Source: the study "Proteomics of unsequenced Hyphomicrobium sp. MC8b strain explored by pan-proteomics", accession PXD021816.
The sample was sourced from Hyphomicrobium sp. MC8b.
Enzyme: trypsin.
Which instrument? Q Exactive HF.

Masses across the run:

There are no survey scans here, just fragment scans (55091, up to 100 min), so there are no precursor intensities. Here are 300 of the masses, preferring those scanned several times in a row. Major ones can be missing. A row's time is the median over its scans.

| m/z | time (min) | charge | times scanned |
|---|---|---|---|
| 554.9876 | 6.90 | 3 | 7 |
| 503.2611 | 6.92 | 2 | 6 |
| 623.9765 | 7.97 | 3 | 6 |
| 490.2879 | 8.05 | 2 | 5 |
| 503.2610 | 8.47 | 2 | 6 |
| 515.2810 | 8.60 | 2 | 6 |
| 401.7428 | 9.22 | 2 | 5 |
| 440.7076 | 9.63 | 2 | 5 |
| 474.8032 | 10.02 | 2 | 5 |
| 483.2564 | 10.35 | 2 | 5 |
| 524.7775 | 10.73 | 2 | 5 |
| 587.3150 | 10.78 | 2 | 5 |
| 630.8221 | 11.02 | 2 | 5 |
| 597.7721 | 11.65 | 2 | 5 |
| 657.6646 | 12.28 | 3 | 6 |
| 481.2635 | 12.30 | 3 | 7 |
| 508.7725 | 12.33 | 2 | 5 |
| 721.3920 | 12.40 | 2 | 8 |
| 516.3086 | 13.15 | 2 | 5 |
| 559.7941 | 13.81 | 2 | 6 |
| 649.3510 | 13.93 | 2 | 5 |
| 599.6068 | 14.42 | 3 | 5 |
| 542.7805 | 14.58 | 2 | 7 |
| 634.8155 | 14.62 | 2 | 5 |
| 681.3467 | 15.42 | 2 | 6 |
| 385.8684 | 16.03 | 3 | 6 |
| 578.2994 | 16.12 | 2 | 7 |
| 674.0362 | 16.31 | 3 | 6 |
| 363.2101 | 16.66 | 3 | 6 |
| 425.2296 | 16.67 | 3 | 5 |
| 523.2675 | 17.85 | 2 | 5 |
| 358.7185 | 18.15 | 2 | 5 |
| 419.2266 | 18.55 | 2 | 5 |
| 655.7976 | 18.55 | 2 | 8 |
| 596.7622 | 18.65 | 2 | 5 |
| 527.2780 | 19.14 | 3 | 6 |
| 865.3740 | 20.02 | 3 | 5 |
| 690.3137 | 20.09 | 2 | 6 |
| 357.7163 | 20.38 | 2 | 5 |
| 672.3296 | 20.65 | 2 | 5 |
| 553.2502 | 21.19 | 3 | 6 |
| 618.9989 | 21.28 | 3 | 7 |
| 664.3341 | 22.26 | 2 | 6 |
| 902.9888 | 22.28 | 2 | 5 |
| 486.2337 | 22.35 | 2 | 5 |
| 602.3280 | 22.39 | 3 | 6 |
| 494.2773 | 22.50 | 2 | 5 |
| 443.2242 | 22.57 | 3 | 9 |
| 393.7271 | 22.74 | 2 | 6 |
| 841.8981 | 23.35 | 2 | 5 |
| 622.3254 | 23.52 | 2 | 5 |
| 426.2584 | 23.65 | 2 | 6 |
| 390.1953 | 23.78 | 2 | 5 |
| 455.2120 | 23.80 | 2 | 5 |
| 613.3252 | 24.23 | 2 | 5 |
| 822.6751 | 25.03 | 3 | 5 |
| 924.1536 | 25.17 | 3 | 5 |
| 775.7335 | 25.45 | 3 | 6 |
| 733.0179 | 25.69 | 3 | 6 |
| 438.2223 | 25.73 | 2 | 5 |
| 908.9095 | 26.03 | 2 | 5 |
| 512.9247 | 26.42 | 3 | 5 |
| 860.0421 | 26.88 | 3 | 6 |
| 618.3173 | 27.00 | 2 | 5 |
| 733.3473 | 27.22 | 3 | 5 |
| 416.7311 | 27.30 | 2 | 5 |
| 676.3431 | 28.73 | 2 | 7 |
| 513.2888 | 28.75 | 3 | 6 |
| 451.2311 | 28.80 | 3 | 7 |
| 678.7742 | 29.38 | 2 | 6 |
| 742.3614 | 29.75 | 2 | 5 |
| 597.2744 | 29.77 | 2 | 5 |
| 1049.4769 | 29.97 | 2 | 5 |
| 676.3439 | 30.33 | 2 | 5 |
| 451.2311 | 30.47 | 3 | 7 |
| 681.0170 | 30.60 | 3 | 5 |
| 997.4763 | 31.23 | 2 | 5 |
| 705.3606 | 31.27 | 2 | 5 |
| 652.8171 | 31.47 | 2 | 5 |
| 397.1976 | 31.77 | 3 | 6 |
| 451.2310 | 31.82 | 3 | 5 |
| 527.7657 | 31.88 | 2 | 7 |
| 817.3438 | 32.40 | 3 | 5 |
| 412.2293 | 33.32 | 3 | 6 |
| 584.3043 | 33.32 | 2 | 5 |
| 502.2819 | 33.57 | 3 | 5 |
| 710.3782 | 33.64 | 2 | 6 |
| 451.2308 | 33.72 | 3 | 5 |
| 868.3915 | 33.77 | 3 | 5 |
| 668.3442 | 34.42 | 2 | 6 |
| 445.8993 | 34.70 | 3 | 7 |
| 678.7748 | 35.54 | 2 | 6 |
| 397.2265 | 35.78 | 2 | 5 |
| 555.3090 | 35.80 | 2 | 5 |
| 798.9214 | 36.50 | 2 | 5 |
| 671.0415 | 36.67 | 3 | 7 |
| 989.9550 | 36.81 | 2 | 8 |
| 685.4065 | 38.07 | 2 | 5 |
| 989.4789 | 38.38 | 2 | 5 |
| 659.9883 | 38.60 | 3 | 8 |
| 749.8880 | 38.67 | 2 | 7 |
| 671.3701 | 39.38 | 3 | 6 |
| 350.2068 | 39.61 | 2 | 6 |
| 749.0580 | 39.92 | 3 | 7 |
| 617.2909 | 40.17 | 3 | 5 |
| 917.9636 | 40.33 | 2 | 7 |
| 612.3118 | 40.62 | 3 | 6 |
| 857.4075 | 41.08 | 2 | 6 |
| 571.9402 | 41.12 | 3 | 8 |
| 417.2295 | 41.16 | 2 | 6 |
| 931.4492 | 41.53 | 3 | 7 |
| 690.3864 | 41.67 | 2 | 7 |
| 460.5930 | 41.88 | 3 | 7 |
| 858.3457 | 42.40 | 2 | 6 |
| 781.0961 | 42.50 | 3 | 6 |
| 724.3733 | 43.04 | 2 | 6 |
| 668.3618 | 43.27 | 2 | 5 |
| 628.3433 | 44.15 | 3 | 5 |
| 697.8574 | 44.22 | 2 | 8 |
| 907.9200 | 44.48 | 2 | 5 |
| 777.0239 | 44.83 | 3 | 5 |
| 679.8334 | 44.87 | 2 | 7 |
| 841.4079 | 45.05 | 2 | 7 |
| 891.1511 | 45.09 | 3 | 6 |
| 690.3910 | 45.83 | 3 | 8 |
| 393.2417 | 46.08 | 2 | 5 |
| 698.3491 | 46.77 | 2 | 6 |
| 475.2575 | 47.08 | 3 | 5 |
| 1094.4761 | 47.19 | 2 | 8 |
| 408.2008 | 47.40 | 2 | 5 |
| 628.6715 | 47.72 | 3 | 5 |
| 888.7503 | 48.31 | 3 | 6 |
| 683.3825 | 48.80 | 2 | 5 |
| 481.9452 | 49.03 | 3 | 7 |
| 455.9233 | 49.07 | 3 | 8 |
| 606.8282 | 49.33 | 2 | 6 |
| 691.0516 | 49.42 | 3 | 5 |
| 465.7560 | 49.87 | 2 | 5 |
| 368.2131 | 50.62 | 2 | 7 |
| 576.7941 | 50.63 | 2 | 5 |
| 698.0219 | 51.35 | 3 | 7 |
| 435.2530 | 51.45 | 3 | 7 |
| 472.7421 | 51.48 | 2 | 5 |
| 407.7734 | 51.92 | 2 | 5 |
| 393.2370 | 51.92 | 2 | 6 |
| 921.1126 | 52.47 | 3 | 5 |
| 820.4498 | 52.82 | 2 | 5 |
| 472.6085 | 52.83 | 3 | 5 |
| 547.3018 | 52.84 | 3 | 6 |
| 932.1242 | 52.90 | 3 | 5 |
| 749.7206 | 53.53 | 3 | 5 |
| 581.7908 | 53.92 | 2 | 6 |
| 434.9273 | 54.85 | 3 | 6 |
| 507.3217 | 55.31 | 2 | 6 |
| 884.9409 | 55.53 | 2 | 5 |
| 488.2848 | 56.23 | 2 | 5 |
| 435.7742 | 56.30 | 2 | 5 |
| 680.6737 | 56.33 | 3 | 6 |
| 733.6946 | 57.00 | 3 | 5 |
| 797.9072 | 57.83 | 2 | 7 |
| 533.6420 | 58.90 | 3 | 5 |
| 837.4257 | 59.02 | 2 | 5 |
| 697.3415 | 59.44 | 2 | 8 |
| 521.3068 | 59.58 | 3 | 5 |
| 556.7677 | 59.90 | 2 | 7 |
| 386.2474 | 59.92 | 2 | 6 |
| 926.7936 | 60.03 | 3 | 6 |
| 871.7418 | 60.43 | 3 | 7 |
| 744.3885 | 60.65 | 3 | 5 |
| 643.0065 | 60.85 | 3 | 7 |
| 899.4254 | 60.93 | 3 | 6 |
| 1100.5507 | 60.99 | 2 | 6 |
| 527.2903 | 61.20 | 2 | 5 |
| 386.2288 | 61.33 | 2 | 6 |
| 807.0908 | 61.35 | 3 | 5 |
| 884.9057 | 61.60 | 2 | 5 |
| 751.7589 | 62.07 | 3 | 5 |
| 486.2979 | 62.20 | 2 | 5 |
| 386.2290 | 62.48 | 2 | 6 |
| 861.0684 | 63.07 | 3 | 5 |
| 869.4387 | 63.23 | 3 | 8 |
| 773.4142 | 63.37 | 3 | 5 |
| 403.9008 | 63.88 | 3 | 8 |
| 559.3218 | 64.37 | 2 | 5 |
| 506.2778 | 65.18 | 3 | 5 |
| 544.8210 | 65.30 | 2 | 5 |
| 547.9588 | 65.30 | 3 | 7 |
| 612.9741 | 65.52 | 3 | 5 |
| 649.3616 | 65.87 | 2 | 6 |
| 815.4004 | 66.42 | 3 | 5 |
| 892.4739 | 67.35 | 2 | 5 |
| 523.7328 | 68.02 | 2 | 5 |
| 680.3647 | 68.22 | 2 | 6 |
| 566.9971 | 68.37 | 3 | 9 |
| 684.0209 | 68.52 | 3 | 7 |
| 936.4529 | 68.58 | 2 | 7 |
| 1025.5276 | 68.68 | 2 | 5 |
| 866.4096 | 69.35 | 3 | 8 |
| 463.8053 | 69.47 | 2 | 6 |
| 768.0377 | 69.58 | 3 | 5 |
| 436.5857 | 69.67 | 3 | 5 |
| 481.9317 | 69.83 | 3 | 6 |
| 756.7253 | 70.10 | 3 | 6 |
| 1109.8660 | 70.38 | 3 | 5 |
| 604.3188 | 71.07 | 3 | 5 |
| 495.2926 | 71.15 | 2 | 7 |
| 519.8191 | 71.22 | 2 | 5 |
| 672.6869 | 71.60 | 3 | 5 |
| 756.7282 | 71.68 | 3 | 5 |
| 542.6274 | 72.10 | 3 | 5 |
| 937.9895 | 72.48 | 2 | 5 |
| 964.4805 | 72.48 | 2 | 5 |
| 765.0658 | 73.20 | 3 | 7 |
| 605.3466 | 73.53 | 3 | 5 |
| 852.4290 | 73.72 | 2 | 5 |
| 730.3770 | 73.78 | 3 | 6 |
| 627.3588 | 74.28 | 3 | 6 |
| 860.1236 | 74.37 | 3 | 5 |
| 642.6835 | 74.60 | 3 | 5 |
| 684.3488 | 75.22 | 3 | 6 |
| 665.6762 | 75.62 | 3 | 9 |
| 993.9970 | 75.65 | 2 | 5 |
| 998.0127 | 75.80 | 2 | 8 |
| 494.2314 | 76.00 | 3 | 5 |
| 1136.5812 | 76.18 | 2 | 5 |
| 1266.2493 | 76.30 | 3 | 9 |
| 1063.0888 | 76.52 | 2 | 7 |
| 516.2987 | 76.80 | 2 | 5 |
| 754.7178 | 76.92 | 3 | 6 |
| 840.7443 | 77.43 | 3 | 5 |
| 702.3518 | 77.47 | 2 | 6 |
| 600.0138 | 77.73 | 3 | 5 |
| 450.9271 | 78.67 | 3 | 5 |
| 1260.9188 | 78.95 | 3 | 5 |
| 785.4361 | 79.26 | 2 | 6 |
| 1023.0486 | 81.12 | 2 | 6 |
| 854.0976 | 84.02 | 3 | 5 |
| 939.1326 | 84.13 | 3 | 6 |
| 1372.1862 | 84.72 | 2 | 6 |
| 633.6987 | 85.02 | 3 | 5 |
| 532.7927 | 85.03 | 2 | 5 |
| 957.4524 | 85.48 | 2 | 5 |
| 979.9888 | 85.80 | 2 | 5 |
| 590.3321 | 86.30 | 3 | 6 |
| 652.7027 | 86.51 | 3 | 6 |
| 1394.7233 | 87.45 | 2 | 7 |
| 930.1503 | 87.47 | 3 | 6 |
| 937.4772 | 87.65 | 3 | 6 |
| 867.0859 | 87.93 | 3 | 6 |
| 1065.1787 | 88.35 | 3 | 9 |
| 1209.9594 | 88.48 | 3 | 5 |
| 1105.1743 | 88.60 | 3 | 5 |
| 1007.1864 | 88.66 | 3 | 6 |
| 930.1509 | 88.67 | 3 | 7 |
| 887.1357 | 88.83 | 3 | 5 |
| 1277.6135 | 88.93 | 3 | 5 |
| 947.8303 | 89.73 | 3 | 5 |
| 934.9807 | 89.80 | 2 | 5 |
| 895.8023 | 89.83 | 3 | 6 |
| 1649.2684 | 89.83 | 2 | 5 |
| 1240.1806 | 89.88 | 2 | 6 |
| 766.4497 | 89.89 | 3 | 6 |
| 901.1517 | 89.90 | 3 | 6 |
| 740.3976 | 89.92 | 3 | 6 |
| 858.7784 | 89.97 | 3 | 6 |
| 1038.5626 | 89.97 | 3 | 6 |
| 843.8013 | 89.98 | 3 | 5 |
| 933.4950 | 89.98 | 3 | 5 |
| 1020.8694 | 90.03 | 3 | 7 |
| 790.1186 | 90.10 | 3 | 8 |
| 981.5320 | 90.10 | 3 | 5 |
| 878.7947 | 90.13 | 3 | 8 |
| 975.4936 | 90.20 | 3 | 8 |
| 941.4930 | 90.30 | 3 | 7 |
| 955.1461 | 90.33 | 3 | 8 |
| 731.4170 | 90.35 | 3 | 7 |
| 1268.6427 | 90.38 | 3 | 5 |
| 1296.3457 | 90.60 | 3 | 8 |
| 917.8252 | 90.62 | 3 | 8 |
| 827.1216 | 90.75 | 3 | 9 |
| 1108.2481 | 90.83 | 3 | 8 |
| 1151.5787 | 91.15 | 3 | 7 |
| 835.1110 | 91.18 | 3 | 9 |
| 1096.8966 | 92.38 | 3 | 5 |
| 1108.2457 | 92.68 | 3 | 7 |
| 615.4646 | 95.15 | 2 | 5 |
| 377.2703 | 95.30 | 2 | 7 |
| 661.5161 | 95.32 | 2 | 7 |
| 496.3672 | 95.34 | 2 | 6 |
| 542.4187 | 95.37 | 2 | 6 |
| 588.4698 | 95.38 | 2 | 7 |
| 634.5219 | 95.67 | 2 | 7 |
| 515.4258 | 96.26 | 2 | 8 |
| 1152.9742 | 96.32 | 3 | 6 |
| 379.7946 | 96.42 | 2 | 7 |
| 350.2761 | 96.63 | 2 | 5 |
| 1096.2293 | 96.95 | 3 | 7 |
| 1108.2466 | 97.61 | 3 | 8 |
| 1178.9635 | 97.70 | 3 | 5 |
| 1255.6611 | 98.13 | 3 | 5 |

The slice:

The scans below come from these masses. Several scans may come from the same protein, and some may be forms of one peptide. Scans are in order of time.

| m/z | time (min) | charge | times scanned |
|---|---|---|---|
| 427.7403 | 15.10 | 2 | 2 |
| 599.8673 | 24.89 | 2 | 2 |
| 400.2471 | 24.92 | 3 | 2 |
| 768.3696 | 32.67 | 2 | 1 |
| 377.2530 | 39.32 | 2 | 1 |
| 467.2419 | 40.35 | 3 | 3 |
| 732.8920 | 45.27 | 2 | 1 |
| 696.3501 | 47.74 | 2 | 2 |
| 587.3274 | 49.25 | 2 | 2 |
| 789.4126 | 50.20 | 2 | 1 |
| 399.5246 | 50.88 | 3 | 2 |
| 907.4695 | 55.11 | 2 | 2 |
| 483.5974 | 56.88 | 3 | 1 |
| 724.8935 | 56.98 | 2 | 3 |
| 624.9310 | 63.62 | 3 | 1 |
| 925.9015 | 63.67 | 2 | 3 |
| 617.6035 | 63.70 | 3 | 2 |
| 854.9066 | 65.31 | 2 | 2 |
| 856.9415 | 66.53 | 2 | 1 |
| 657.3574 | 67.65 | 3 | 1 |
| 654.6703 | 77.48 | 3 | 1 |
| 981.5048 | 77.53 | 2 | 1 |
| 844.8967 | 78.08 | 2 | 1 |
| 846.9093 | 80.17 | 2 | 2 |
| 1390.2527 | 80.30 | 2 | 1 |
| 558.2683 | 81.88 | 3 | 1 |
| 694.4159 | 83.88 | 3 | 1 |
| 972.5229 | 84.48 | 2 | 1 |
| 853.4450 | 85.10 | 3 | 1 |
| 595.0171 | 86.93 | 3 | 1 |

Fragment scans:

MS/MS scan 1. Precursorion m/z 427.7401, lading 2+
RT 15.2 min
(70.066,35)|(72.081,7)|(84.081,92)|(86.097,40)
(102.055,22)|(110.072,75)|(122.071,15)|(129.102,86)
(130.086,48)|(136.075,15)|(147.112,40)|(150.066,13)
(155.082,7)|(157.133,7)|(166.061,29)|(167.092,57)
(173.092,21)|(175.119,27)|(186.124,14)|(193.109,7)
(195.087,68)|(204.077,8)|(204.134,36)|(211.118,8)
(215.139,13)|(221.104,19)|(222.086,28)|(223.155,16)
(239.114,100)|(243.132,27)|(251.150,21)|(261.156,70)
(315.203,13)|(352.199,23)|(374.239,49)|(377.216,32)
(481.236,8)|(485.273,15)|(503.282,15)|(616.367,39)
Candidate: THLELGGK
Est. probability: 0.99
Explained peaks:
Imm-K-NH3: 84.081
Imm-L/I: 86.097
Imm-E: 102.055
Imm-H: 110.072
y1-H2O: 129.102
y1-NH3: 130.086
y1: 147.112
y2-H2O: 186.124
y2: 204.134
a2: 211.118
LE-CO internal: 215.139
b2-H2O: 221.104
HL-CO internal: 223.155
b2: 239.114
LE internal: 243.132
HL internal: 251.150
y3: 261.156
b3: 352.199
y4: 374.239
y7++: 377.216
b4: 481.236
y5-H2O: 485.273
y5: 503.282
y6: 616.367

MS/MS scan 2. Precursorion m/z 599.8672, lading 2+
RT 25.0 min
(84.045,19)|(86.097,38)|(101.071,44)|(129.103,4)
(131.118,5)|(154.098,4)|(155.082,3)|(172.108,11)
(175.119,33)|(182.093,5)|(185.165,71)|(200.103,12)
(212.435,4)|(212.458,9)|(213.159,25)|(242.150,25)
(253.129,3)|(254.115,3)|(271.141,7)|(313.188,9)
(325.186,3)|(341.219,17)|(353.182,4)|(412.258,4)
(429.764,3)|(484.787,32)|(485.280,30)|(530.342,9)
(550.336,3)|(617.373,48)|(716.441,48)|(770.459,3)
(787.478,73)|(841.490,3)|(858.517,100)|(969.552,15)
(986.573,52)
Candidate: VLQAAATNIK(me)R
Est. probability: 0.40
Explained peaks:
Imm-Q-NH3: 84.045
Imm-L/I: 86.097
Imm-Q: 101.071
QA-CO internal: 172.108
y1: 175.119
a2: 185.165
QA internal: 200.103
b2: 213.159
LQ internal: 242.150
QAA internal: 271.141
LQA internal: 313.188
b3: 341.219
b4: 412.258
y8++: 429.764
y9-H2O++: 484.787
y9-NH3++: 485.280
y10++: 550.336
y6: 716.441
y7-NH3: 770.459
y7: 787.478
y8-NH3: 841.490
y8: 858.517
y9-NH3: 969.552
y9: 986.573

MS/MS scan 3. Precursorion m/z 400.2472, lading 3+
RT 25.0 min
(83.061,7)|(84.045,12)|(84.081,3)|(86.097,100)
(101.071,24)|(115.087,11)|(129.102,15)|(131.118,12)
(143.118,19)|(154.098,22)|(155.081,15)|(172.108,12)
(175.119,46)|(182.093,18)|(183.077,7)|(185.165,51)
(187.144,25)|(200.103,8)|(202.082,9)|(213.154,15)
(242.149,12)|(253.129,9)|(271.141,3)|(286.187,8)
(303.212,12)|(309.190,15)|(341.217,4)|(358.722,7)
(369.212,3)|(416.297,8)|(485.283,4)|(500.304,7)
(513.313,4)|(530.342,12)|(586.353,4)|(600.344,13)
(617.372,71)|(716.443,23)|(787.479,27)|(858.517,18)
Candidate: no peptide assigned

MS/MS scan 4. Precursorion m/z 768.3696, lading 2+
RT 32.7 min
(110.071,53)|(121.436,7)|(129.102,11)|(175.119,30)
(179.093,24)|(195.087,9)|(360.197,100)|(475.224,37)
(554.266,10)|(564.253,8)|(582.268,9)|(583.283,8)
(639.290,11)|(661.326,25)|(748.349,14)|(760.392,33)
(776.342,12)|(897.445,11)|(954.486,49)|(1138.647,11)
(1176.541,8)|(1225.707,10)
Candidate: unassigned

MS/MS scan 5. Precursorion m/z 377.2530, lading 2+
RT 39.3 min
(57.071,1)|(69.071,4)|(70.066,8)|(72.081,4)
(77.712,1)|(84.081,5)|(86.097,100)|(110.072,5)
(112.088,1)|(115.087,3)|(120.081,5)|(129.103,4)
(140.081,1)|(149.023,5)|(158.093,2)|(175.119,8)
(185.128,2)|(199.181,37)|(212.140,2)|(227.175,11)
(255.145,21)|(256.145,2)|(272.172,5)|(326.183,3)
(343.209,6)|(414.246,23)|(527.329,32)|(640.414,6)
Candidate: ILLAAPR
Est. probability: 0.99
Explained peaks:
Imm-P: 70.066
Imm-L/I: 86.097
Imm-R-NH3: 112.088
y1-NH3: 158.093
y1: 175.119
LA internal: 185.128
a2: 199.181
b2: 227.175
y2-NH3: 255.145
y2: 272.172
y3-NH3: 326.183
y3: 343.209
y4: 414.246
y5: 527.329
y6: 640.414

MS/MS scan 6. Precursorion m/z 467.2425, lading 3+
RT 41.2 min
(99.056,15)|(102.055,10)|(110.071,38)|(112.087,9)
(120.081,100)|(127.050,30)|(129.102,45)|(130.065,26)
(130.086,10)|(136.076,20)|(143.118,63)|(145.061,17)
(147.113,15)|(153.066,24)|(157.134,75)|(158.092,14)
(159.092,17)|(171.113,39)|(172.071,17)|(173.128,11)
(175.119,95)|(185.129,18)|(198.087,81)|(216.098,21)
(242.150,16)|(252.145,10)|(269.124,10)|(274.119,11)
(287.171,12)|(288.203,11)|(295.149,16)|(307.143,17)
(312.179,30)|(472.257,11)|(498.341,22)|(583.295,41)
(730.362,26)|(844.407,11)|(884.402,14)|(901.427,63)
Candidate: GASVAIGNFDGVHR
Est. probability: 0.98
Explained peaks:
Imm-H: 110.071
Imm-R-NH3: 112.087
Imm-F: 120.081
VA-CO internal: 143.118
AI-CO internal: 157.134
y1-NH3: 158.092
VA internal: 171.113
GN internal: 172.071
y1: 175.119
AI internal: 185.129
b3-H2O: 198.087
b3: 216.098
AIG internal: 242.150
y2-NH3: 295.149
y2: 312.179
y5: 583.295
y6: 730.362
y7: 844.407
y8-NH3: 884.402
y8: 901.427

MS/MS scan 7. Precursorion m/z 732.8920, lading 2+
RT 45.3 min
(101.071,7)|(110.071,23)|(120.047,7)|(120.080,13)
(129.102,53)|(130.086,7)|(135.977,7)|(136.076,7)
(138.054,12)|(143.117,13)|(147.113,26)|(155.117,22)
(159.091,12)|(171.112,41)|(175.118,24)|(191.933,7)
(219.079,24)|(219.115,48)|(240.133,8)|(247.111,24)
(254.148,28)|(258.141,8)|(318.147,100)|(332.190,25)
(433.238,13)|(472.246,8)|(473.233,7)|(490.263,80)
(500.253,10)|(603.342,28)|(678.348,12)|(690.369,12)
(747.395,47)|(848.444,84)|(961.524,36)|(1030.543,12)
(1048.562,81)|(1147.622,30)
Candidate: VAM(ox)VSLTGSIGTGQK
Est. probability: 0.99
Explained peaks:
Imm-Q: 101.071
y1-H2O: 129.102
y1-NH3: 130.086
a2: 143.117
y1: 147.113
b2: 171.112
AM(ox) internal: 219.079
M(ox)V-CO internal: 219.115
M(ox)V internal: 247.111
b3-CH4SO: 254.148
y2-NH3: 258.141
b3: 318.147
y3: 332.190
y4: 433.238
y5-H2O: 472.246
y5-NH3: 473.233
y5: 490.263
y6: 603.342
y7: 690.369
y8: 747.395
y9: 848.444
y10: 961.524
y11-H2O: 1030.543
y11: 1048.562
y12: 1147.622

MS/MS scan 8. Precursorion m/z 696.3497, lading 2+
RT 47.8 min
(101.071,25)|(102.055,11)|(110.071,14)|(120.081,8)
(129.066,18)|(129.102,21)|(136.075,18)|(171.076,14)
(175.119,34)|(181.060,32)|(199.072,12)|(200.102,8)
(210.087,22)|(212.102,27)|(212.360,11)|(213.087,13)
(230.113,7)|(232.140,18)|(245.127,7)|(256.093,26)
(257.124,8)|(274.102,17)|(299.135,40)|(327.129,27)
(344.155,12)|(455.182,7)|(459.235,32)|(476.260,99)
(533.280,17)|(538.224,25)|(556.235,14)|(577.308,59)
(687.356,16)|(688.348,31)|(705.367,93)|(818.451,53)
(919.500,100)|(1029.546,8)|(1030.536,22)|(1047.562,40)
Candidate: no peptide assigned

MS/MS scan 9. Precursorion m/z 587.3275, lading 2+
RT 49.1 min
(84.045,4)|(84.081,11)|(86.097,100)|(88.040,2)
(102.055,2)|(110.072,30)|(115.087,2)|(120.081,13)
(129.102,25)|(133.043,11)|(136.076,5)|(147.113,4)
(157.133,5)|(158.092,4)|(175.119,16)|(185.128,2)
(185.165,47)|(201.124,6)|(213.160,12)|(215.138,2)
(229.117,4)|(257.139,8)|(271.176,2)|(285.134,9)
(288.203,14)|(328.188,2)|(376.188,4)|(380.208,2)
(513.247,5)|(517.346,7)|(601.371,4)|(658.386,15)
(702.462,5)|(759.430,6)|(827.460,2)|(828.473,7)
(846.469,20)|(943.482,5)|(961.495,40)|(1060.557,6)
Candidate: IVDSTGALELR
Est. probability: 0.99
Explained peaks:
Imm-E-H2O: 84.045
Imm-L/I: 86.097
Imm-D: 88.040
Imm-E: 102.055
AL-CO internal: 157.133
y1-NH3: 158.092
y1: 175.119
AL internal: 185.128
a2: 185.165
b2: 213.160
y2-NH3: 271.176
y2: 288.203
b3: 328.188
y5: 601.371
y6: 658.386
y7: 759.430
y8: 846.469
y9-H2O: 943.482
y9: 961.495
y10: 1060.557

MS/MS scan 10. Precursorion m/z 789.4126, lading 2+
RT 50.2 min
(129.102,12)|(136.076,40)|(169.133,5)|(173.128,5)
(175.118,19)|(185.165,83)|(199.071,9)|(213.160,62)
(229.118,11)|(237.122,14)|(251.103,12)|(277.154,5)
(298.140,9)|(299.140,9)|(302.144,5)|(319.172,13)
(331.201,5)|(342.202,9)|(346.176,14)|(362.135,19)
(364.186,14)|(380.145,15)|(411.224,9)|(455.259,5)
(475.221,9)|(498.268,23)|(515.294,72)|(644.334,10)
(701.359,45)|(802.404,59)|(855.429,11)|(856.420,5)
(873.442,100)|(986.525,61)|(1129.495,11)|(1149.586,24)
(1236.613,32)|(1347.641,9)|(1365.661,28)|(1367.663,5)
Candidate: IVESYLATGEPVGSR
Est. probability: 0.99
Explained peaks:
Imm-Y: 136.076
y1: 175.118
a2: 185.165
b2: 213.160
VE internal: 229.118
SY internal: 251.103
YL internal: 277.154
y3-NH3: 302.144
y3: 319.172
b3: 342.202
SYL-H2O internal: 346.176
ESY-H2O internal: 362.135
SYL internal: 364.186
ESY internal: 380.145
b4-H2O: 411.224
y5-NH3: 498.268
y5: 515.294
y6: 644.334
y7: 701.359
y8: 802.404
y9-H2O: 855.429
y9-NH3: 856.420
y9: 873.442
y10: 986.525
y11: 1149.586
y12: 1236.613
y13-H2O: 1347.641
y13: 1365.661

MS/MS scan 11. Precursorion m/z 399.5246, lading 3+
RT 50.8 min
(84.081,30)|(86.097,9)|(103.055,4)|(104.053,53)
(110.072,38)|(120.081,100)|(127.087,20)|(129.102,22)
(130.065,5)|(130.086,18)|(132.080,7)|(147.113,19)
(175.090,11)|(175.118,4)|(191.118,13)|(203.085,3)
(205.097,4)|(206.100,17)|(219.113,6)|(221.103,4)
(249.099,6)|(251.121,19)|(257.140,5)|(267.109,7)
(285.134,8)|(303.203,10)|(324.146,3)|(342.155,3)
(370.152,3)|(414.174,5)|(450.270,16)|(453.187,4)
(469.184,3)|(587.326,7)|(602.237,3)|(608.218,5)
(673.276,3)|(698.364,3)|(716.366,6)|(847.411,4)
Candidate: no peptide assigned

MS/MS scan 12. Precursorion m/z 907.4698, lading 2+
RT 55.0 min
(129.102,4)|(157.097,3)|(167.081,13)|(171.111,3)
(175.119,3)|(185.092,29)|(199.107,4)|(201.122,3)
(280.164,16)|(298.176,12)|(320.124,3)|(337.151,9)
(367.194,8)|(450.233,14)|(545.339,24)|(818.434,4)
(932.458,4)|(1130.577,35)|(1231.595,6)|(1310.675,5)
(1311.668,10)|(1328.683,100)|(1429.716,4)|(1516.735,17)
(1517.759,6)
Candidate: not identified

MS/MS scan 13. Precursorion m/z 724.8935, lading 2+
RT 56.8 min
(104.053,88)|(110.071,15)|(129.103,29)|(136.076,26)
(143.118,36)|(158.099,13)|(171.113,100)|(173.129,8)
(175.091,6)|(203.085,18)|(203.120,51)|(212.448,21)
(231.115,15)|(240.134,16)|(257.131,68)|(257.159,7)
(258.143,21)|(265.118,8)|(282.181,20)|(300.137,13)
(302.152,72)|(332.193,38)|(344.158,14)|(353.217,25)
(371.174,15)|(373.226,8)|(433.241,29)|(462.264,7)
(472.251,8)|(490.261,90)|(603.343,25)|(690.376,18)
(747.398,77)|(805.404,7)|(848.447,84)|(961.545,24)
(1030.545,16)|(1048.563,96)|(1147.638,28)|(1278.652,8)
Against scan 7, the neutral mass is about 16.00 Da lighter. Recurring here: scan 7's y4, y5, y6, y7, y8, y9, y11 and y12. Moved by the same mass: scan 7's b3 to 302.152.
Candidate: VAMVSLTGSIGTGQK
Est. probability: 0.99
Explained peaks:
Imm-M: 104.053
y1-H2O: 129.103
a2: 143.118
b2: 171.113
AM-CO internal: 175.091
AM internal: 203.085
MV-CO internal: 203.120
MV internal: 231.115
y2-H2O: 257.159
y2-NH3: 258.143
b3: 302.152
y3: 332.193
GTGQ internal: 344.158
y4: 433.241
y5-H2O: 472.251
y5: 490.261
y6: 603.343
y7: 690.376
y8: 747.398
y9: 848.447
y11-H2O: 1030.545
y11: 1048.563
y12: 1147.638

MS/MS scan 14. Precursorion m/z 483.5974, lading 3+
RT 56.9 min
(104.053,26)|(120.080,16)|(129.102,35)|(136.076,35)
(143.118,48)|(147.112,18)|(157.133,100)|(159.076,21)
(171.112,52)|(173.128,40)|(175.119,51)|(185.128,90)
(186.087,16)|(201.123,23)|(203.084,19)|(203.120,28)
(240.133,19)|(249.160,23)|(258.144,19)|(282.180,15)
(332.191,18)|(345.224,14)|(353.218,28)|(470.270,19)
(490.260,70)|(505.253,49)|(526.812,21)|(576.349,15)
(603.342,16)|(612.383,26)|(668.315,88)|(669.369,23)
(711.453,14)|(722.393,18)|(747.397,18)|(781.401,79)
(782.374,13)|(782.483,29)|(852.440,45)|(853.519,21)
The same neutral mass as scan 13, in a different charge state and at about the same time. The peaks in common include that scan's b2, y3, y5, y6 and y8.
Candidate: VAMVSLTGSIGTGQK
Est. probability: 0.90
Explained peaks:
Imm-M: 104.053
y1-H2O: 129.102
a2: 143.118
y1: 147.112
b2: 171.112
y2-NH3: 258.144
y3: 332.191
y5: 490.260
y6: 603.342
y8: 747.397
Probably co-isolated: IAAVNLRPL [z=2] - b2 185.128, y5 612.383, y6 711.453, y7 782.483, y8 853.519

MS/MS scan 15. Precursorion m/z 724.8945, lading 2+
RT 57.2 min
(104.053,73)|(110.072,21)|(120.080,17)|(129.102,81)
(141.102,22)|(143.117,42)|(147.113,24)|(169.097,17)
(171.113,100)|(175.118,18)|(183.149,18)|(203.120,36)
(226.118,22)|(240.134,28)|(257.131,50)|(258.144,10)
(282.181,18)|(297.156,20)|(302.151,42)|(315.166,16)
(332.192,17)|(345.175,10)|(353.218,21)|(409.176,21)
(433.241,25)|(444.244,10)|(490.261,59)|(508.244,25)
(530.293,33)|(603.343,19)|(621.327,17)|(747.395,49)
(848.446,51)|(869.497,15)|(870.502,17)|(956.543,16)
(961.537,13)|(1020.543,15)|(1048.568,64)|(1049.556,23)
The same precursor as scan 13 and at about the same time. The peaks in common include that scan's b3, y3, y4, y5, y6, y8, y9 and y11.
Candidate: VAMVSLTGSIGTGQK
Est. probability: 0.99
Explained peaks:
Imm-M: 104.053
y1-H2O: 129.102
a2: 143.117
y1: 147.113
b2: 171.113
y2-NH3: 258.144
b3: 302.151
y3-NH3: 315.166
y3: 332.192
y4: 433.241
y5: 490.261
y6: 603.343
y8: 747.395
y9: 848.446
y10: 961.537
y11: 1048.568

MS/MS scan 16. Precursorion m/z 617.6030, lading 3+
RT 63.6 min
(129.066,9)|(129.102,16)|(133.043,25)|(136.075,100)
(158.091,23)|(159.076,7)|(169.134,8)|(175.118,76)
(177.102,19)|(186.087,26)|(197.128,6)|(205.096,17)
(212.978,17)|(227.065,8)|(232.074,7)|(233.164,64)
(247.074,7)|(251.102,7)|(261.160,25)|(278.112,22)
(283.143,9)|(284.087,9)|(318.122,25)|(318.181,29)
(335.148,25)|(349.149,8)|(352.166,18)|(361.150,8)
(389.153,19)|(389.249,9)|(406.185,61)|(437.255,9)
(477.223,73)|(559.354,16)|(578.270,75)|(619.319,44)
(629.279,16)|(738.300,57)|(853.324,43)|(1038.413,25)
Candidate: IFGFYNAGQDC(cam)TAAC(cam)R
Est. probability: 0.99
Explained peaks:
AG internal: 129.066
Imm-C(cam): 133.043
Imm-Y: 136.075
y1-NH3: 158.091
y1: 175.118
FG-CO internal: 177.102
NA internal: 186.087
FG internal: 205.096
AC(cam) internal: 232.074
a2: 233.164
b2: 261.160
YN internal: 278.112
y2-NH3: 318.122
b3: 318.181
y2: 335.148
YNA internal: 349.149
FGF internal: 352.166
y3: 406.185
y4: 477.223
y5: 578.270
y6: 738.300
y7: 853.324
y9: 1038.413

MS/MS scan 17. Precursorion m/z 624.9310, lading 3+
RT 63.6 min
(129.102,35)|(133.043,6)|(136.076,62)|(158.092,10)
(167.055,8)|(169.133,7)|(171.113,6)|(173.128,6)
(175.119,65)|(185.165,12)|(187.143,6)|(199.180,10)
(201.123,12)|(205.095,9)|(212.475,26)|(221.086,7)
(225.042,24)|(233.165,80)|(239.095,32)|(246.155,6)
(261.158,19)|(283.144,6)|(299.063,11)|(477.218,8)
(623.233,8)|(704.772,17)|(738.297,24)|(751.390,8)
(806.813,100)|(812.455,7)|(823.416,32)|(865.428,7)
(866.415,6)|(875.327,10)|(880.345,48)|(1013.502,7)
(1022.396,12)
Relative to scan 16, this peptide measures about 21.98 Da heavier. Recurring here: that scan's b2, y1, y4 and y6. Shifted by that mass: scan 16's y7 to 875.327.
Candidate: IFGFYNAGQDC(cam)TAAC(cam)R, carrying a sodium ion in place of a proton (+21.982 Da) at an undetermined site
Est. probability: 0.90
Explained peaks:
Imm-C(cam): 133.043
Imm-Y: 136.076
y1-NH3: 158.092
y1: 175.119
FG internal: 205.095
a2: 233.165
b2: 261.158
y4: 477.218
y11++: 623.233
y12++: 704.772
y6: 738.297
y14++: 806.813
y7: 875.327
y15++: 880.345

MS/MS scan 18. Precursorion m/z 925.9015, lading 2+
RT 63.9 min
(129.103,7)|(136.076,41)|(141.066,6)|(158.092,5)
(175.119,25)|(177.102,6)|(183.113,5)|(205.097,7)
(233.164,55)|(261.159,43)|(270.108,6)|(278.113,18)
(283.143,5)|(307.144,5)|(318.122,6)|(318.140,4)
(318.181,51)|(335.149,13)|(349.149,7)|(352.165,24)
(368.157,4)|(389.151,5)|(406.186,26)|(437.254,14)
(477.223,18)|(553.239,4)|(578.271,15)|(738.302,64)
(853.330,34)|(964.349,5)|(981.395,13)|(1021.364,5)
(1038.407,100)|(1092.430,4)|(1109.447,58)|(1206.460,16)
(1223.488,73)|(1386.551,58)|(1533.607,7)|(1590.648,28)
Same neutral mass as scan 16, in a different charge state and at about the same time. Shared peaks include that scan's y1, y2, y3, y4, y5, y6, y7 and y9.
Candidate: IFGFYNAGQDC(cam)TAAC(cam)R
Est. probability: 0.99
Explained peaks:
Imm-Y: 136.076
y1-NH3: 158.092
y1: 175.119
FG-CO internal: 177.102
FG internal: 205.097
a2: 233.164
b2: 261.159
YN internal: 278.113
y2-NH3: 318.122
b3: 318.181
y2: 335.149
YNA internal: 349.149
FGF internal: 352.165
GFY internal: 368.157
y3: 406.186
y4: 477.223
y5: 578.271
y6: 738.302
y7: 853.330
y8: 981.395
y9: 1038.407
y10: 1109.447
y11-NH3: 1206.460
y11: 1223.488
y12: 1386.551
y13: 1533.607
y14: 1590.648

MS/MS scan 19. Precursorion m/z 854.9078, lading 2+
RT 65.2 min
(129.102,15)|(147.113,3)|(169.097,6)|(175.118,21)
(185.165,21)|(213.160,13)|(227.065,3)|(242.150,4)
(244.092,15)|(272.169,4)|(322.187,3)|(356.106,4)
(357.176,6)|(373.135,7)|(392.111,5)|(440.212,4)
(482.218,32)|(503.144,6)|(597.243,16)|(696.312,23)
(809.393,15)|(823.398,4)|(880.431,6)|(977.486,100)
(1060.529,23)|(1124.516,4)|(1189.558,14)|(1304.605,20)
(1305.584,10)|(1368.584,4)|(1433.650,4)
Candidate: VLQDEM(ox)PAIVDC(cam)FR
Est. probability: 0.99
Explained peaks:
PA internal: 169.097
y1: 175.118
a2: 185.165
b2: 213.160
LQ internal: 242.150
QD internal: 244.092
y2: 322.187
LQD internal: 357.176
QDE internal: 373.135
DEM(ox) internal: 392.111
y3: 482.218
y4: 597.243
y5: 696.312
y6: 809.393
y7: 880.431
y8: 977.486
y9: 1124.516
y10-CH4SO: 1189.558
y11: 1368.584

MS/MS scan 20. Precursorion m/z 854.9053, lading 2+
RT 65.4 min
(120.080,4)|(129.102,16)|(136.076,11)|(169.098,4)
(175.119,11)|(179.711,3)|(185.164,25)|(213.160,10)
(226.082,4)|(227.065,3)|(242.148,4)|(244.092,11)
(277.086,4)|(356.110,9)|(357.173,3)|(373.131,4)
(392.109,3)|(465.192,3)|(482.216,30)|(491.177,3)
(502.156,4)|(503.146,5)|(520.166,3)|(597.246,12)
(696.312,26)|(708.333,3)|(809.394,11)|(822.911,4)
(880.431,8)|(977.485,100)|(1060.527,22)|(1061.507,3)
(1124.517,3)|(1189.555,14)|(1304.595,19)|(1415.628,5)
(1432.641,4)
The same precursor as scan 19 and at about the same time. Recurring here: that scan's y1, y3, y4, y5, y6, y7, y8 and y9.
Candidate: VLQDEM(ox)PAIVDC(cam)FR
Est. probability: 0.99
Explained peaks:
Imm-F: 120.080
PA internal: 169.098
y1: 175.119
a2: 185.164
b2: 213.160
LQ internal: 242.148
QD internal: 244.092
EM(ox) internal: 277.086
LQD internal: 357.173
QDE internal: 373.131
DEM(ox) internal: 392.109
y3-NH3: 465.192
y3: 482.216
QDEM(ox) internal: 520.166
y4: 597.246
y5: 696.312
y6: 809.394
y7: 880.431
y8: 977.485
y9-CH4SO: 1060.527
y9: 1124.517
y11-CH4SO: 1304.595
y12-CH4SO: 1432.641

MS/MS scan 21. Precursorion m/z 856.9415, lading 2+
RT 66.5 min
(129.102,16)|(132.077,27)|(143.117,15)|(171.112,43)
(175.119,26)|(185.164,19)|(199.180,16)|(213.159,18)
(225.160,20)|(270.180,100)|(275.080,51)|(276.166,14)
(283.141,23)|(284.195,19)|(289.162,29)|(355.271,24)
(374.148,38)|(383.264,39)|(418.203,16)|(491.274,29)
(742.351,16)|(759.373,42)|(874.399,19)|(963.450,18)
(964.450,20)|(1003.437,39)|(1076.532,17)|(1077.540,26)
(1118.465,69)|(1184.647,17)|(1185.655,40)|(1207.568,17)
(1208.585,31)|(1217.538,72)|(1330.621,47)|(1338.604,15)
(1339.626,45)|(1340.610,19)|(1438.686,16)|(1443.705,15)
Candidate: GLVILVDEDQNVENR
Est. probability: 0.99
Explained peaks:
a2: 143.117
b2: 171.112
y1: 175.119
LV-CO internal: 185.164
LV internal: 213.159
b3: 270.180
y2: 289.162
a4: 355.271
b4: 383.264
y3: 418.203
y6-NH3: 742.351
y6: 759.373
y7: 874.399
y8: 1003.437
y9: 1118.465
y10: 1217.538
y11: 1330.621
y12: 1443.705
Probably co-isolated: NC(cam)VMMLDEIDKMGR [z=2] - b2 275.080, b3 374.148, y4 491.274, y8 963.450, y9 1076.532

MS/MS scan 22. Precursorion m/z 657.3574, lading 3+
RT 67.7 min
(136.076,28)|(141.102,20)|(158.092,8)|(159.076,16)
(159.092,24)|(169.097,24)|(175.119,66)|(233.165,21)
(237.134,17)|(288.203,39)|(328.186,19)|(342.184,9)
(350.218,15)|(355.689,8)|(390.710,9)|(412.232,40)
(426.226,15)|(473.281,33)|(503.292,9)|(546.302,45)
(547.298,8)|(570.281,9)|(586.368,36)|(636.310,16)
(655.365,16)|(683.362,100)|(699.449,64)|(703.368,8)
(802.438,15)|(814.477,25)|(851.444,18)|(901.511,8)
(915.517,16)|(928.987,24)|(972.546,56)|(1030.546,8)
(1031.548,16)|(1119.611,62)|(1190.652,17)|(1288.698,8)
Candidate: not identified

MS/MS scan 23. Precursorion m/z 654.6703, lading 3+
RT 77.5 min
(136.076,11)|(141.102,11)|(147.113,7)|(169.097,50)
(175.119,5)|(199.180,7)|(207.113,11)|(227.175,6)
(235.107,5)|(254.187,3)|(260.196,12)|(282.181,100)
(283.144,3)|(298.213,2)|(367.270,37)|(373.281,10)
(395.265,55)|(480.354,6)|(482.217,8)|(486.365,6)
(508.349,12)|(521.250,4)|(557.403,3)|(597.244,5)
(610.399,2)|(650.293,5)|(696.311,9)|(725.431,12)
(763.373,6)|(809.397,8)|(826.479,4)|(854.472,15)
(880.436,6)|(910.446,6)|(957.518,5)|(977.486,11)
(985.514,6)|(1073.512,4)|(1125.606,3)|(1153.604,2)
Against scan 19, the neutral mass is about 253.19 Da heavier. The peaks in common include scan 19's y1, y3, y4, y5, y6, y7 and y8.
Candidate: IRVLQDEMPAIVDC(cam)FR
Est. probability: 0.99
Explained peaks:
y1: 175.119
y3: 482.217
y4: 597.244
b5: 610.399
y5: 696.311
b6: 725.431
y6: 809.397
a7: 826.479
b7: 854.472
y7: 880.436
a8: 957.518
y8: 977.486
b8: 985.514
a10: 1125.606
b10: 1153.604

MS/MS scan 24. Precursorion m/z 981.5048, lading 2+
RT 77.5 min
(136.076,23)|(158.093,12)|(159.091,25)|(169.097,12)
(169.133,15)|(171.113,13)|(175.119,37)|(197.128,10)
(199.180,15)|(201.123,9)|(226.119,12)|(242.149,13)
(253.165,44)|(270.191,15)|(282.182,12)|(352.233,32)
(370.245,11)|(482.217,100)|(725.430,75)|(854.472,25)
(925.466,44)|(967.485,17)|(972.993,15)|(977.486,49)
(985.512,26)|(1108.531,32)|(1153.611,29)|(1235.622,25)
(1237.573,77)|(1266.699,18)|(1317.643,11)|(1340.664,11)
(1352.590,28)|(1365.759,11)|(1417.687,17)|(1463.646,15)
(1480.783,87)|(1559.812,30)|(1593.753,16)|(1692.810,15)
Same neutral mass as scan 23, in a different charge state and at about the same time. Recurring here: scan 23's b6, b7, b8, b10, y1, y3 and y8.
Candidate: IRVLQDEMPAIVDC(cam)FR
Est. probability: 0.99
Explained peaks:
y1-NH3: 158.093
PA internal: 169.097
y1: 175.119
LQ internal: 242.149
b2-NH3: 253.165
b2: 270.191
PAI internal: 282.182
b3-NH3: 352.233
y3: 482.217
b6: 725.430
b7: 854.472
p-NH3++: 972.993
y8: 977.486
b8: 985.512
y9: 1108.531
b10: 1153.611
y10: 1237.573
b11: 1266.699
y11: 1352.590
b12: 1365.759
y12-NH3: 1463.646
b13: 1480.783
y13: 1593.753
y14: 1692.810

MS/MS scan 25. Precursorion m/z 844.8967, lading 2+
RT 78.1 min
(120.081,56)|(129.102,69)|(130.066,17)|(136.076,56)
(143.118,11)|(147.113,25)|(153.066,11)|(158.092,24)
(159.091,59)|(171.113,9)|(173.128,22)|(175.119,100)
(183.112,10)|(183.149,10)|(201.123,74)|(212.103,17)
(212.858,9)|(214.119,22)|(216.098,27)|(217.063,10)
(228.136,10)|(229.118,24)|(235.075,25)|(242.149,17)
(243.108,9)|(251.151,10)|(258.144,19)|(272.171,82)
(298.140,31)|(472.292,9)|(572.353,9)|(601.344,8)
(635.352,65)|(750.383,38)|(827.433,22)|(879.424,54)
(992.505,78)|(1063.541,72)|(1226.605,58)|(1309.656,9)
Candidate: DLSM(ox)YALEDYTVPR
Est. probability: 0.99
Explained peaks:
Imm-Y: 136.076
y1-NH3: 158.092
y1: 175.119
a2: 201.123
SM(ox)-H2O internal: 217.063
b2: 229.118
SM(ox) internal: 235.075
y2: 272.171
b3-H2O: 298.140
y4: 472.292
y5: 635.352
y6: 750.383
y7: 879.424
y8: 992.505
y9: 1063.541
y10: 1226.605

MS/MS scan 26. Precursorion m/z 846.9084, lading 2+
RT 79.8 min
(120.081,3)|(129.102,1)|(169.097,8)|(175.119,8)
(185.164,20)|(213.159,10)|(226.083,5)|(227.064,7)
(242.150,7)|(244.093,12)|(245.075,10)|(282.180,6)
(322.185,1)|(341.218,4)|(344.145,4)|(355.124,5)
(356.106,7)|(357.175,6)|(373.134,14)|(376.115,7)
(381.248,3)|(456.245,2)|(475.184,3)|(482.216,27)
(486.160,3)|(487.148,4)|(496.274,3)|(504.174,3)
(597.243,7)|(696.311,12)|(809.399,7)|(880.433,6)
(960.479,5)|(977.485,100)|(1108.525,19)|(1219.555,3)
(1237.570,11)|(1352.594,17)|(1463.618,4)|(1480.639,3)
Compared with scan 20, this peptide measures about 15.99 Da lighter. Recurring here: that scan's b2, y1, y3, y4, y5, y6, y7 and y8. Shifted by that mass: that scan's y9 to 1108.525.
Candidate: VLQDEMPAIVDC(cam)FR
Est. probability: 0.99
Explained peaks:
Imm-F: 120.081
PA internal: 169.097
y1: 175.119
a2: 185.164
b2: 213.159
DE-H2O internal: 227.064
LQ internal: 242.150
QD internal: 244.093
DE internal: 245.075
PAI internal: 282.180
y2: 322.185
b3: 341.218
QDE-H2O internal: 355.124
LQD internal: 357.175
QDE internal: 373.134
DEM internal: 376.115
PAIV internal: 381.248
b4: 456.245
y3: 482.216
PAIVD internal: 496.274
QDEM internal: 504.174
y4: 597.243
y5: 696.311
y6: 809.399
y7: 880.433
y8: 977.485
y9: 1108.525
y10-H2O: 1219.555
y10: 1237.570
y11: 1352.594
y12-NH3: 1463.618

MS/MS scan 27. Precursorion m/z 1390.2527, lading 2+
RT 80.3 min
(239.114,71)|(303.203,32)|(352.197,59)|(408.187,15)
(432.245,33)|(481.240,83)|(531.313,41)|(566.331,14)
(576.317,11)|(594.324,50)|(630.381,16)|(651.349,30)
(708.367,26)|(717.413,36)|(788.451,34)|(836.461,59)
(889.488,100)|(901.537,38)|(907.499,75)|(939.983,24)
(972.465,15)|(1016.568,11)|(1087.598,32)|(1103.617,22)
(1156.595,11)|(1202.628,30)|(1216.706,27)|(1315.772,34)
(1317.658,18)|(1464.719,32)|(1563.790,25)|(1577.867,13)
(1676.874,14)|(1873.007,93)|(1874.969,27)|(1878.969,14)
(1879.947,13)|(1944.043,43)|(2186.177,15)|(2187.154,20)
Against scan 1, the neutral mass is about 1925.03 Da heavier. The peaks in common include that scan's b2, b3 and b4. Shifted by that mass: that scan's y3 to 2186.177 (y22 here).
Candidate: THLELGGKAPVIVFDDADIASVVEGVK
Est. probability: 0.99
Explained peaks:
b2: 239.114
y3: 303.203
b3: 352.197
y4: 432.245
b4: 481.240
y5: 531.313
a5: 566.331
b5-H2O: 576.317
b5: 594.324
y6: 630.381
b6: 651.349
b7: 708.367
y7: 717.413
y8: 788.451
b8: 836.461
b9-H2O: 889.488
y9: 901.537
b9: 907.499
b18++: 939.983
y10: 1016.568
y11: 1087.598
b11: 1103.617
y12: 1202.628
b12: 1216.706
b13: 1315.772
y13: 1317.658
y14: 1464.719
y15: 1563.790
b15: 1577.867
y16: 1676.874
y18: 1873.007
b18: 1878.969
y19: 1944.043
y22: 2186.177

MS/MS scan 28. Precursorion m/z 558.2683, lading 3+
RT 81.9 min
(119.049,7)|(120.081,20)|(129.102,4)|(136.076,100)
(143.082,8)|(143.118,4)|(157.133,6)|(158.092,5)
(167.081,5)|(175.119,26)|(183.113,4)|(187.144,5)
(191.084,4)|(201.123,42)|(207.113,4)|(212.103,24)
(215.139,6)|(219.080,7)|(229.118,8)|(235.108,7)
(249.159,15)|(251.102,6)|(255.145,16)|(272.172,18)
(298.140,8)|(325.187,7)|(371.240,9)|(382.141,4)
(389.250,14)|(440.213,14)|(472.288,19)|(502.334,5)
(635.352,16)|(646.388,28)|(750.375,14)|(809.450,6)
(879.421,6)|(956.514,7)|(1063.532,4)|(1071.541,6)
Relative to scan 25, this peptide measures about 16.00 Da lighter. Shared peaks include that scan's b2, y1, y2, y4, y5, y6, y7 and y9.
Candidate: DLSMYALEDYTVPR
Est. probability: 0.99
Explained peaks:
Imm-Y: 136.076
y1-NH3: 158.092
y1: 175.119
SM-CO internal: 191.084
a2: 201.123
YA-CO internal: 207.113
SM internal: 219.080
b2: 229.118
YA internal: 235.108
y2-NH3: 255.145
y2: 272.172
b3-H2O: 298.140
y3: 371.240
SMY internal: 382.141
y7++: 440.213
y4: 472.288
y5: 635.352
y6: 750.375
y7: 879.421
y9: 1063.532

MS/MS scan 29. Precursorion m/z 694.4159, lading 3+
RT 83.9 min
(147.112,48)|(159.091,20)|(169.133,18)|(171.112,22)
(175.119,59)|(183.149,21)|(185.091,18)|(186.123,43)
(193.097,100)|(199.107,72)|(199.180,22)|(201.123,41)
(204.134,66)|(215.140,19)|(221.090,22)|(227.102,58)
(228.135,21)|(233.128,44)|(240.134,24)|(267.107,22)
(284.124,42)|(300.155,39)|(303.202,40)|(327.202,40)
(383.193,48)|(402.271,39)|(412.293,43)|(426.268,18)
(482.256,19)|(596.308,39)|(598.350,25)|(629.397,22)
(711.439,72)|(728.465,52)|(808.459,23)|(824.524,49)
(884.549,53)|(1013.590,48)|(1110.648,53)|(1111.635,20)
Candidate: LGKIIADIFPEGVVNIVVGK
Est. probability: 0.99
Explained peaks:
y1: 147.112
b2: 171.112
y2-H2O: 186.123
y2: 204.134
PEG internal: 284.124
IAD internal: 300.155
y3: 303.202
VNI internal: 327.202
PEGV internal: 383.193
y4: 402.271
b4: 412.293
VVNI internal: 426.268
y6: 629.397
b7: 711.439
y7: 728.465
b8: 824.524
y9: 884.549
y10: 1013.590
y11: 1110.648

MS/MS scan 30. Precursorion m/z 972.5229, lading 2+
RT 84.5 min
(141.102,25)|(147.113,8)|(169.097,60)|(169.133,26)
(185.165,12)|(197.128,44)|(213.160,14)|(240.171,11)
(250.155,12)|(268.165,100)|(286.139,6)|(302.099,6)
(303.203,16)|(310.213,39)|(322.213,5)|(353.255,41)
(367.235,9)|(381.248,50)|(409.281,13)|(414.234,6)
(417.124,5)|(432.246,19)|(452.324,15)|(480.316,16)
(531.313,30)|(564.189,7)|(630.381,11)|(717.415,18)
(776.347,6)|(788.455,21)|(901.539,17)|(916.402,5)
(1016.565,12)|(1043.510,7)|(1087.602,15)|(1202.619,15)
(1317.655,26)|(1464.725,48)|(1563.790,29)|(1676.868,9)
Against scan 27, this peptide measures about 835.46 Da lighter. Shared peaks include scan 27's y9, y10, y11, y12, y13, y14, y15 and y16. Shifted by that mass: scan 27's b11 to 268.165 (b3 here), b12 to 381.248 (b4 here), b13 to 480.316 (b5 here), b18 to 1043.510 (b10 here).
Candidate: APVIVFDDADIASVVEGVK
Est. probability: 0.99
Explained peaks:
a2: 141.102
y1: 147.113
b2: 169.097
PV-CO internal: 169.133
VI-CO internal: 185.165
PV internal: 197.128
VI internal: 213.160
a3: 240.171
b3-H2O: 250.155
b3: 268.165
VEG internal: 286.139
DDA internal: 302.099
y3: 303.203
PVI internal: 310.213
a4: 353.255
b4: 381.248
PVIV internal: 409.281
y4-H2O: 414.234
DDAD internal: 417.124
y4: 432.246
a5: 452.324
b5: 480.316
y5: 531.313
y6: 630.381
y7: 717.415
y8: 788.455
y9: 901.539
y10: 1016.565
b10: 1043.510
y11: 1087.602
y12: 1202.619
y13: 1317.655
y14: 1464.725
y15: 1563.790
y16: 1676.868

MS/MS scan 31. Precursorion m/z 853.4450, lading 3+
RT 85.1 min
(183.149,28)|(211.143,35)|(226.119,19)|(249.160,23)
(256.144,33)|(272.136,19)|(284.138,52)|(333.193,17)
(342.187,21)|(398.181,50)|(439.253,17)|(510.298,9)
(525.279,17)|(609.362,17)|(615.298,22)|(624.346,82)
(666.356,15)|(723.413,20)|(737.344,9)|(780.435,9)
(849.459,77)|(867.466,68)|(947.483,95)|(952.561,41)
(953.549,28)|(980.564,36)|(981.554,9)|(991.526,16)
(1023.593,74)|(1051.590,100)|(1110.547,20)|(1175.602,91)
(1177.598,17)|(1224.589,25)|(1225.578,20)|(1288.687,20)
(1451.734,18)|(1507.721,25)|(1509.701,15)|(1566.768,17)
Candidate: RDPVGVVGSIAPWNYPLMMAAWK
Est. probability: 0.90
Explained peaks:
PL-CO internal: 183.149
PL internal: 211.143
b4-NH3++: 226.119
PW-CO internal: 256.144
b2: 272.136
PW internal: 284.138
y2: 333.193
PLM internal: 342.187
PWN internal: 398.181
b5: 525.279
PLMMAA internal: 615.298
b6: 624.346
b7: 723.413
y6: 737.344
b8: 780.435
b9-H2O: 849.459
b9: 867.466
y8: 947.483
a11: 1023.593
b11: 1051.590
y9: 1110.547
y10: 1224.589
y12: 1507.721

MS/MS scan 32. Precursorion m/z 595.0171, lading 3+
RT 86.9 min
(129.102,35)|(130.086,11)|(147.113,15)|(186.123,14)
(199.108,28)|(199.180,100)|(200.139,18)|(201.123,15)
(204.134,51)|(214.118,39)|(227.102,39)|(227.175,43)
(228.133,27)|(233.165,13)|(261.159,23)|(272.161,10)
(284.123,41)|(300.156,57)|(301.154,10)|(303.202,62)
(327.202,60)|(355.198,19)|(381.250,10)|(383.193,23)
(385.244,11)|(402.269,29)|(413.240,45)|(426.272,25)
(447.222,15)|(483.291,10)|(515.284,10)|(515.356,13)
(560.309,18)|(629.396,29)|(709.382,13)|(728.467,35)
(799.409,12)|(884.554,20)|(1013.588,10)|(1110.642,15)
Relative to scan 29, this peptide measures about 298.20 Da lighter. Shared peaks include scan 29's y2, y3, y4, y6, y7, y9, y10 and y11. Shifted by that mass: that scan's b7 to 413.240 (b4 here).
Candidate: IIADIFPEGVVNIVVGK
Est. probability: 0.99
Explained peaks:
y1-H2O: 129.102
y1-NH3: 130.086
y1: 147.113
y2-H2O: 186.123
PE-CO internal: 199.108
a2: 199.180
NI-CO internal: 200.139
y2: 204.134
VN internal: 214.118
PE internal: 227.102
b2: 227.175
NI internal: 228.133
IF-CO internal: 233.165
IF internal: 261.159
PEG internal: 284.123
IAD internal: 300.156
y3: 303.202
VNI internal: 327.202
PEGV internal: 383.193
y4-NH3: 385.244
y4: 402.269
b4: 413.240
VVNI internal: 426.272
ADIF internal: 447.222
y5: 515.356
y6: 629.396
y7: 728.467
y9: 884.554
y10: 1013.588
y11: 1110.642

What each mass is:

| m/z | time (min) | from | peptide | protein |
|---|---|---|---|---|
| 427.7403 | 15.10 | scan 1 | THLELGGK | Aminobutyraldehyde dehydrogenase (A0A1I7NL48) |
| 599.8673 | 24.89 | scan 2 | VLQAAATNIK(me)R (only a guess) | Aminobutyraldehyde dehydrogenase (A0A1I7NL48), if the peptide is right |
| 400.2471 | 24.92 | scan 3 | unassigned | - |
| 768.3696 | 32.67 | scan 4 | unassigned | - |
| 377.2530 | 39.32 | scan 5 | ILLAAPR | ispH |
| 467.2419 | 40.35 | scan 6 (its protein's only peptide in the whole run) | GASVAIGNFDGVHR | Riboflavin biosynthesis protein (N0B9V6) (rests on one peptide) |
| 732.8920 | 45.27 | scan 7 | VAM(ox)VSLTGSIGTGQK | Aminobutyraldehyde dehydrogenase (A0A1I7NL48) |
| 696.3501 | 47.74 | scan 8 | unassigned | - |
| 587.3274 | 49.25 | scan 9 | IVDSTGALELR | - |
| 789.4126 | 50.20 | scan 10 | IVESYLATGEPVGSR | hrcA |
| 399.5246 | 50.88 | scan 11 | unassigned | - |
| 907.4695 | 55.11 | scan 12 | unassigned | - |
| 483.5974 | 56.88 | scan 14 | VAMVSLTGSIGTGQK | Aminobutyraldehyde dehydrogenase (A0A1I7NL48) |
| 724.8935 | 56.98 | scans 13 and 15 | VAMVSLTGSIGTGQK | Aminobutyraldehyde dehydrogenase (A0A1I7NL48) |
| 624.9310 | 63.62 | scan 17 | IFGFYNAGQDC(cam)TAAC(cam)R, carrying a sodium ion in place of a proton (+21.982 Da) at an undetermined site | Aminobutyraldehyde dehydrogenase (A0A1I7NL48) |
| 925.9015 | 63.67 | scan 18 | IFGFYNAGQDC(cam)TAAC(cam)R | Aminobutyraldehyde dehydrogenase (A0A1I7NL48) |
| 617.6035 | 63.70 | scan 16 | IFGFYNAGQDC(cam)TAAC(cam)R | Aminobutyraldehyde dehydrogenase (A0A1I7NL48) |
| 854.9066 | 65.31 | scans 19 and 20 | VLQDEM(ox)PAIVDC(cam)FR | Aminobutyraldehyde dehydrogenase (A0A1I7NL48) |
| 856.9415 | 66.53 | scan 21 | GLVILVDEDQNVENR | hrcA |
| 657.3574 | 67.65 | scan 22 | unassigned | - |
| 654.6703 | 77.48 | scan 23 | IRVLQDEMPAIVDC(cam)FR | Aminobutyraldehyde dehydrogenase (A0A1I7NL48) |
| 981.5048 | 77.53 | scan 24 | IRVLQDEMPAIVDC(cam)FR | Aminobutyraldehyde dehydrogenase (A0A1I7NL48) |
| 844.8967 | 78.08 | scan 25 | DLSM(ox)YALEDYTVPR | Aminobutyraldehyde dehydrogenase (A0A1I7NL48) |
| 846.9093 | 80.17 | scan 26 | VLQDEMPAIVDC(cam)FR | Aminobutyraldehyde dehydrogenase (A0A1I7NL48) |
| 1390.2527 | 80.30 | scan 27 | THLELGGKAPVIVFDDADIASVVEGVK | Aminobutyraldehyde dehydrogenase (A0A1I7NL48) |
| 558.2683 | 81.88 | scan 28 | DLSMYALEDYTVPR | Aminobutyraldehyde dehydrogenase (A0A1I7NL48) |
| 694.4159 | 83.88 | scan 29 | LGKIIADIFPEGVVNIVVGK | Aminobutyraldehyde dehydrogenase (A0A1I7NL48) |
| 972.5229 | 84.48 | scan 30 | APVIVFDDADIASVVEGVK | Aminobutyraldehyde dehydrogenase (A0A1I7NL48) |
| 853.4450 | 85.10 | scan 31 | RDPVGVVGSIAPWNYPLMMAAWK | Aminobutyraldehyde dehydrogenase (A0A1I7NL48) |
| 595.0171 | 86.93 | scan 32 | IIADIFPEGVVNIVVGK | Aminobutyraldehyde dehydrogenase (A0A1I7NL48) |

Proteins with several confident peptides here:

- Scans 1, 7, 13, 14, 15, 16, 17, 18, 19, 20, 23, 24, 25, 26, 27, 28, 29, 30, 31 and 32: 11 peptides of Aminobutyraldehyde dehydrogenase (SAMN04488557_2568, A0A1I7NL48, Hyphomicrobium facile). These scans cover residues 95-110, 137-159, 185-204, 218-232, 244-286 and 456-469 of its 475 residues. Scan 2 may belong here too.
- Scans 10 and 21: 2 peptides of Heat-inducible transcription repressor HrcA (hrcA, A0A1I7NTB7, Hyphomicrobium facile). These scans cover residues 27-41 and 161-175 of its 357 residues.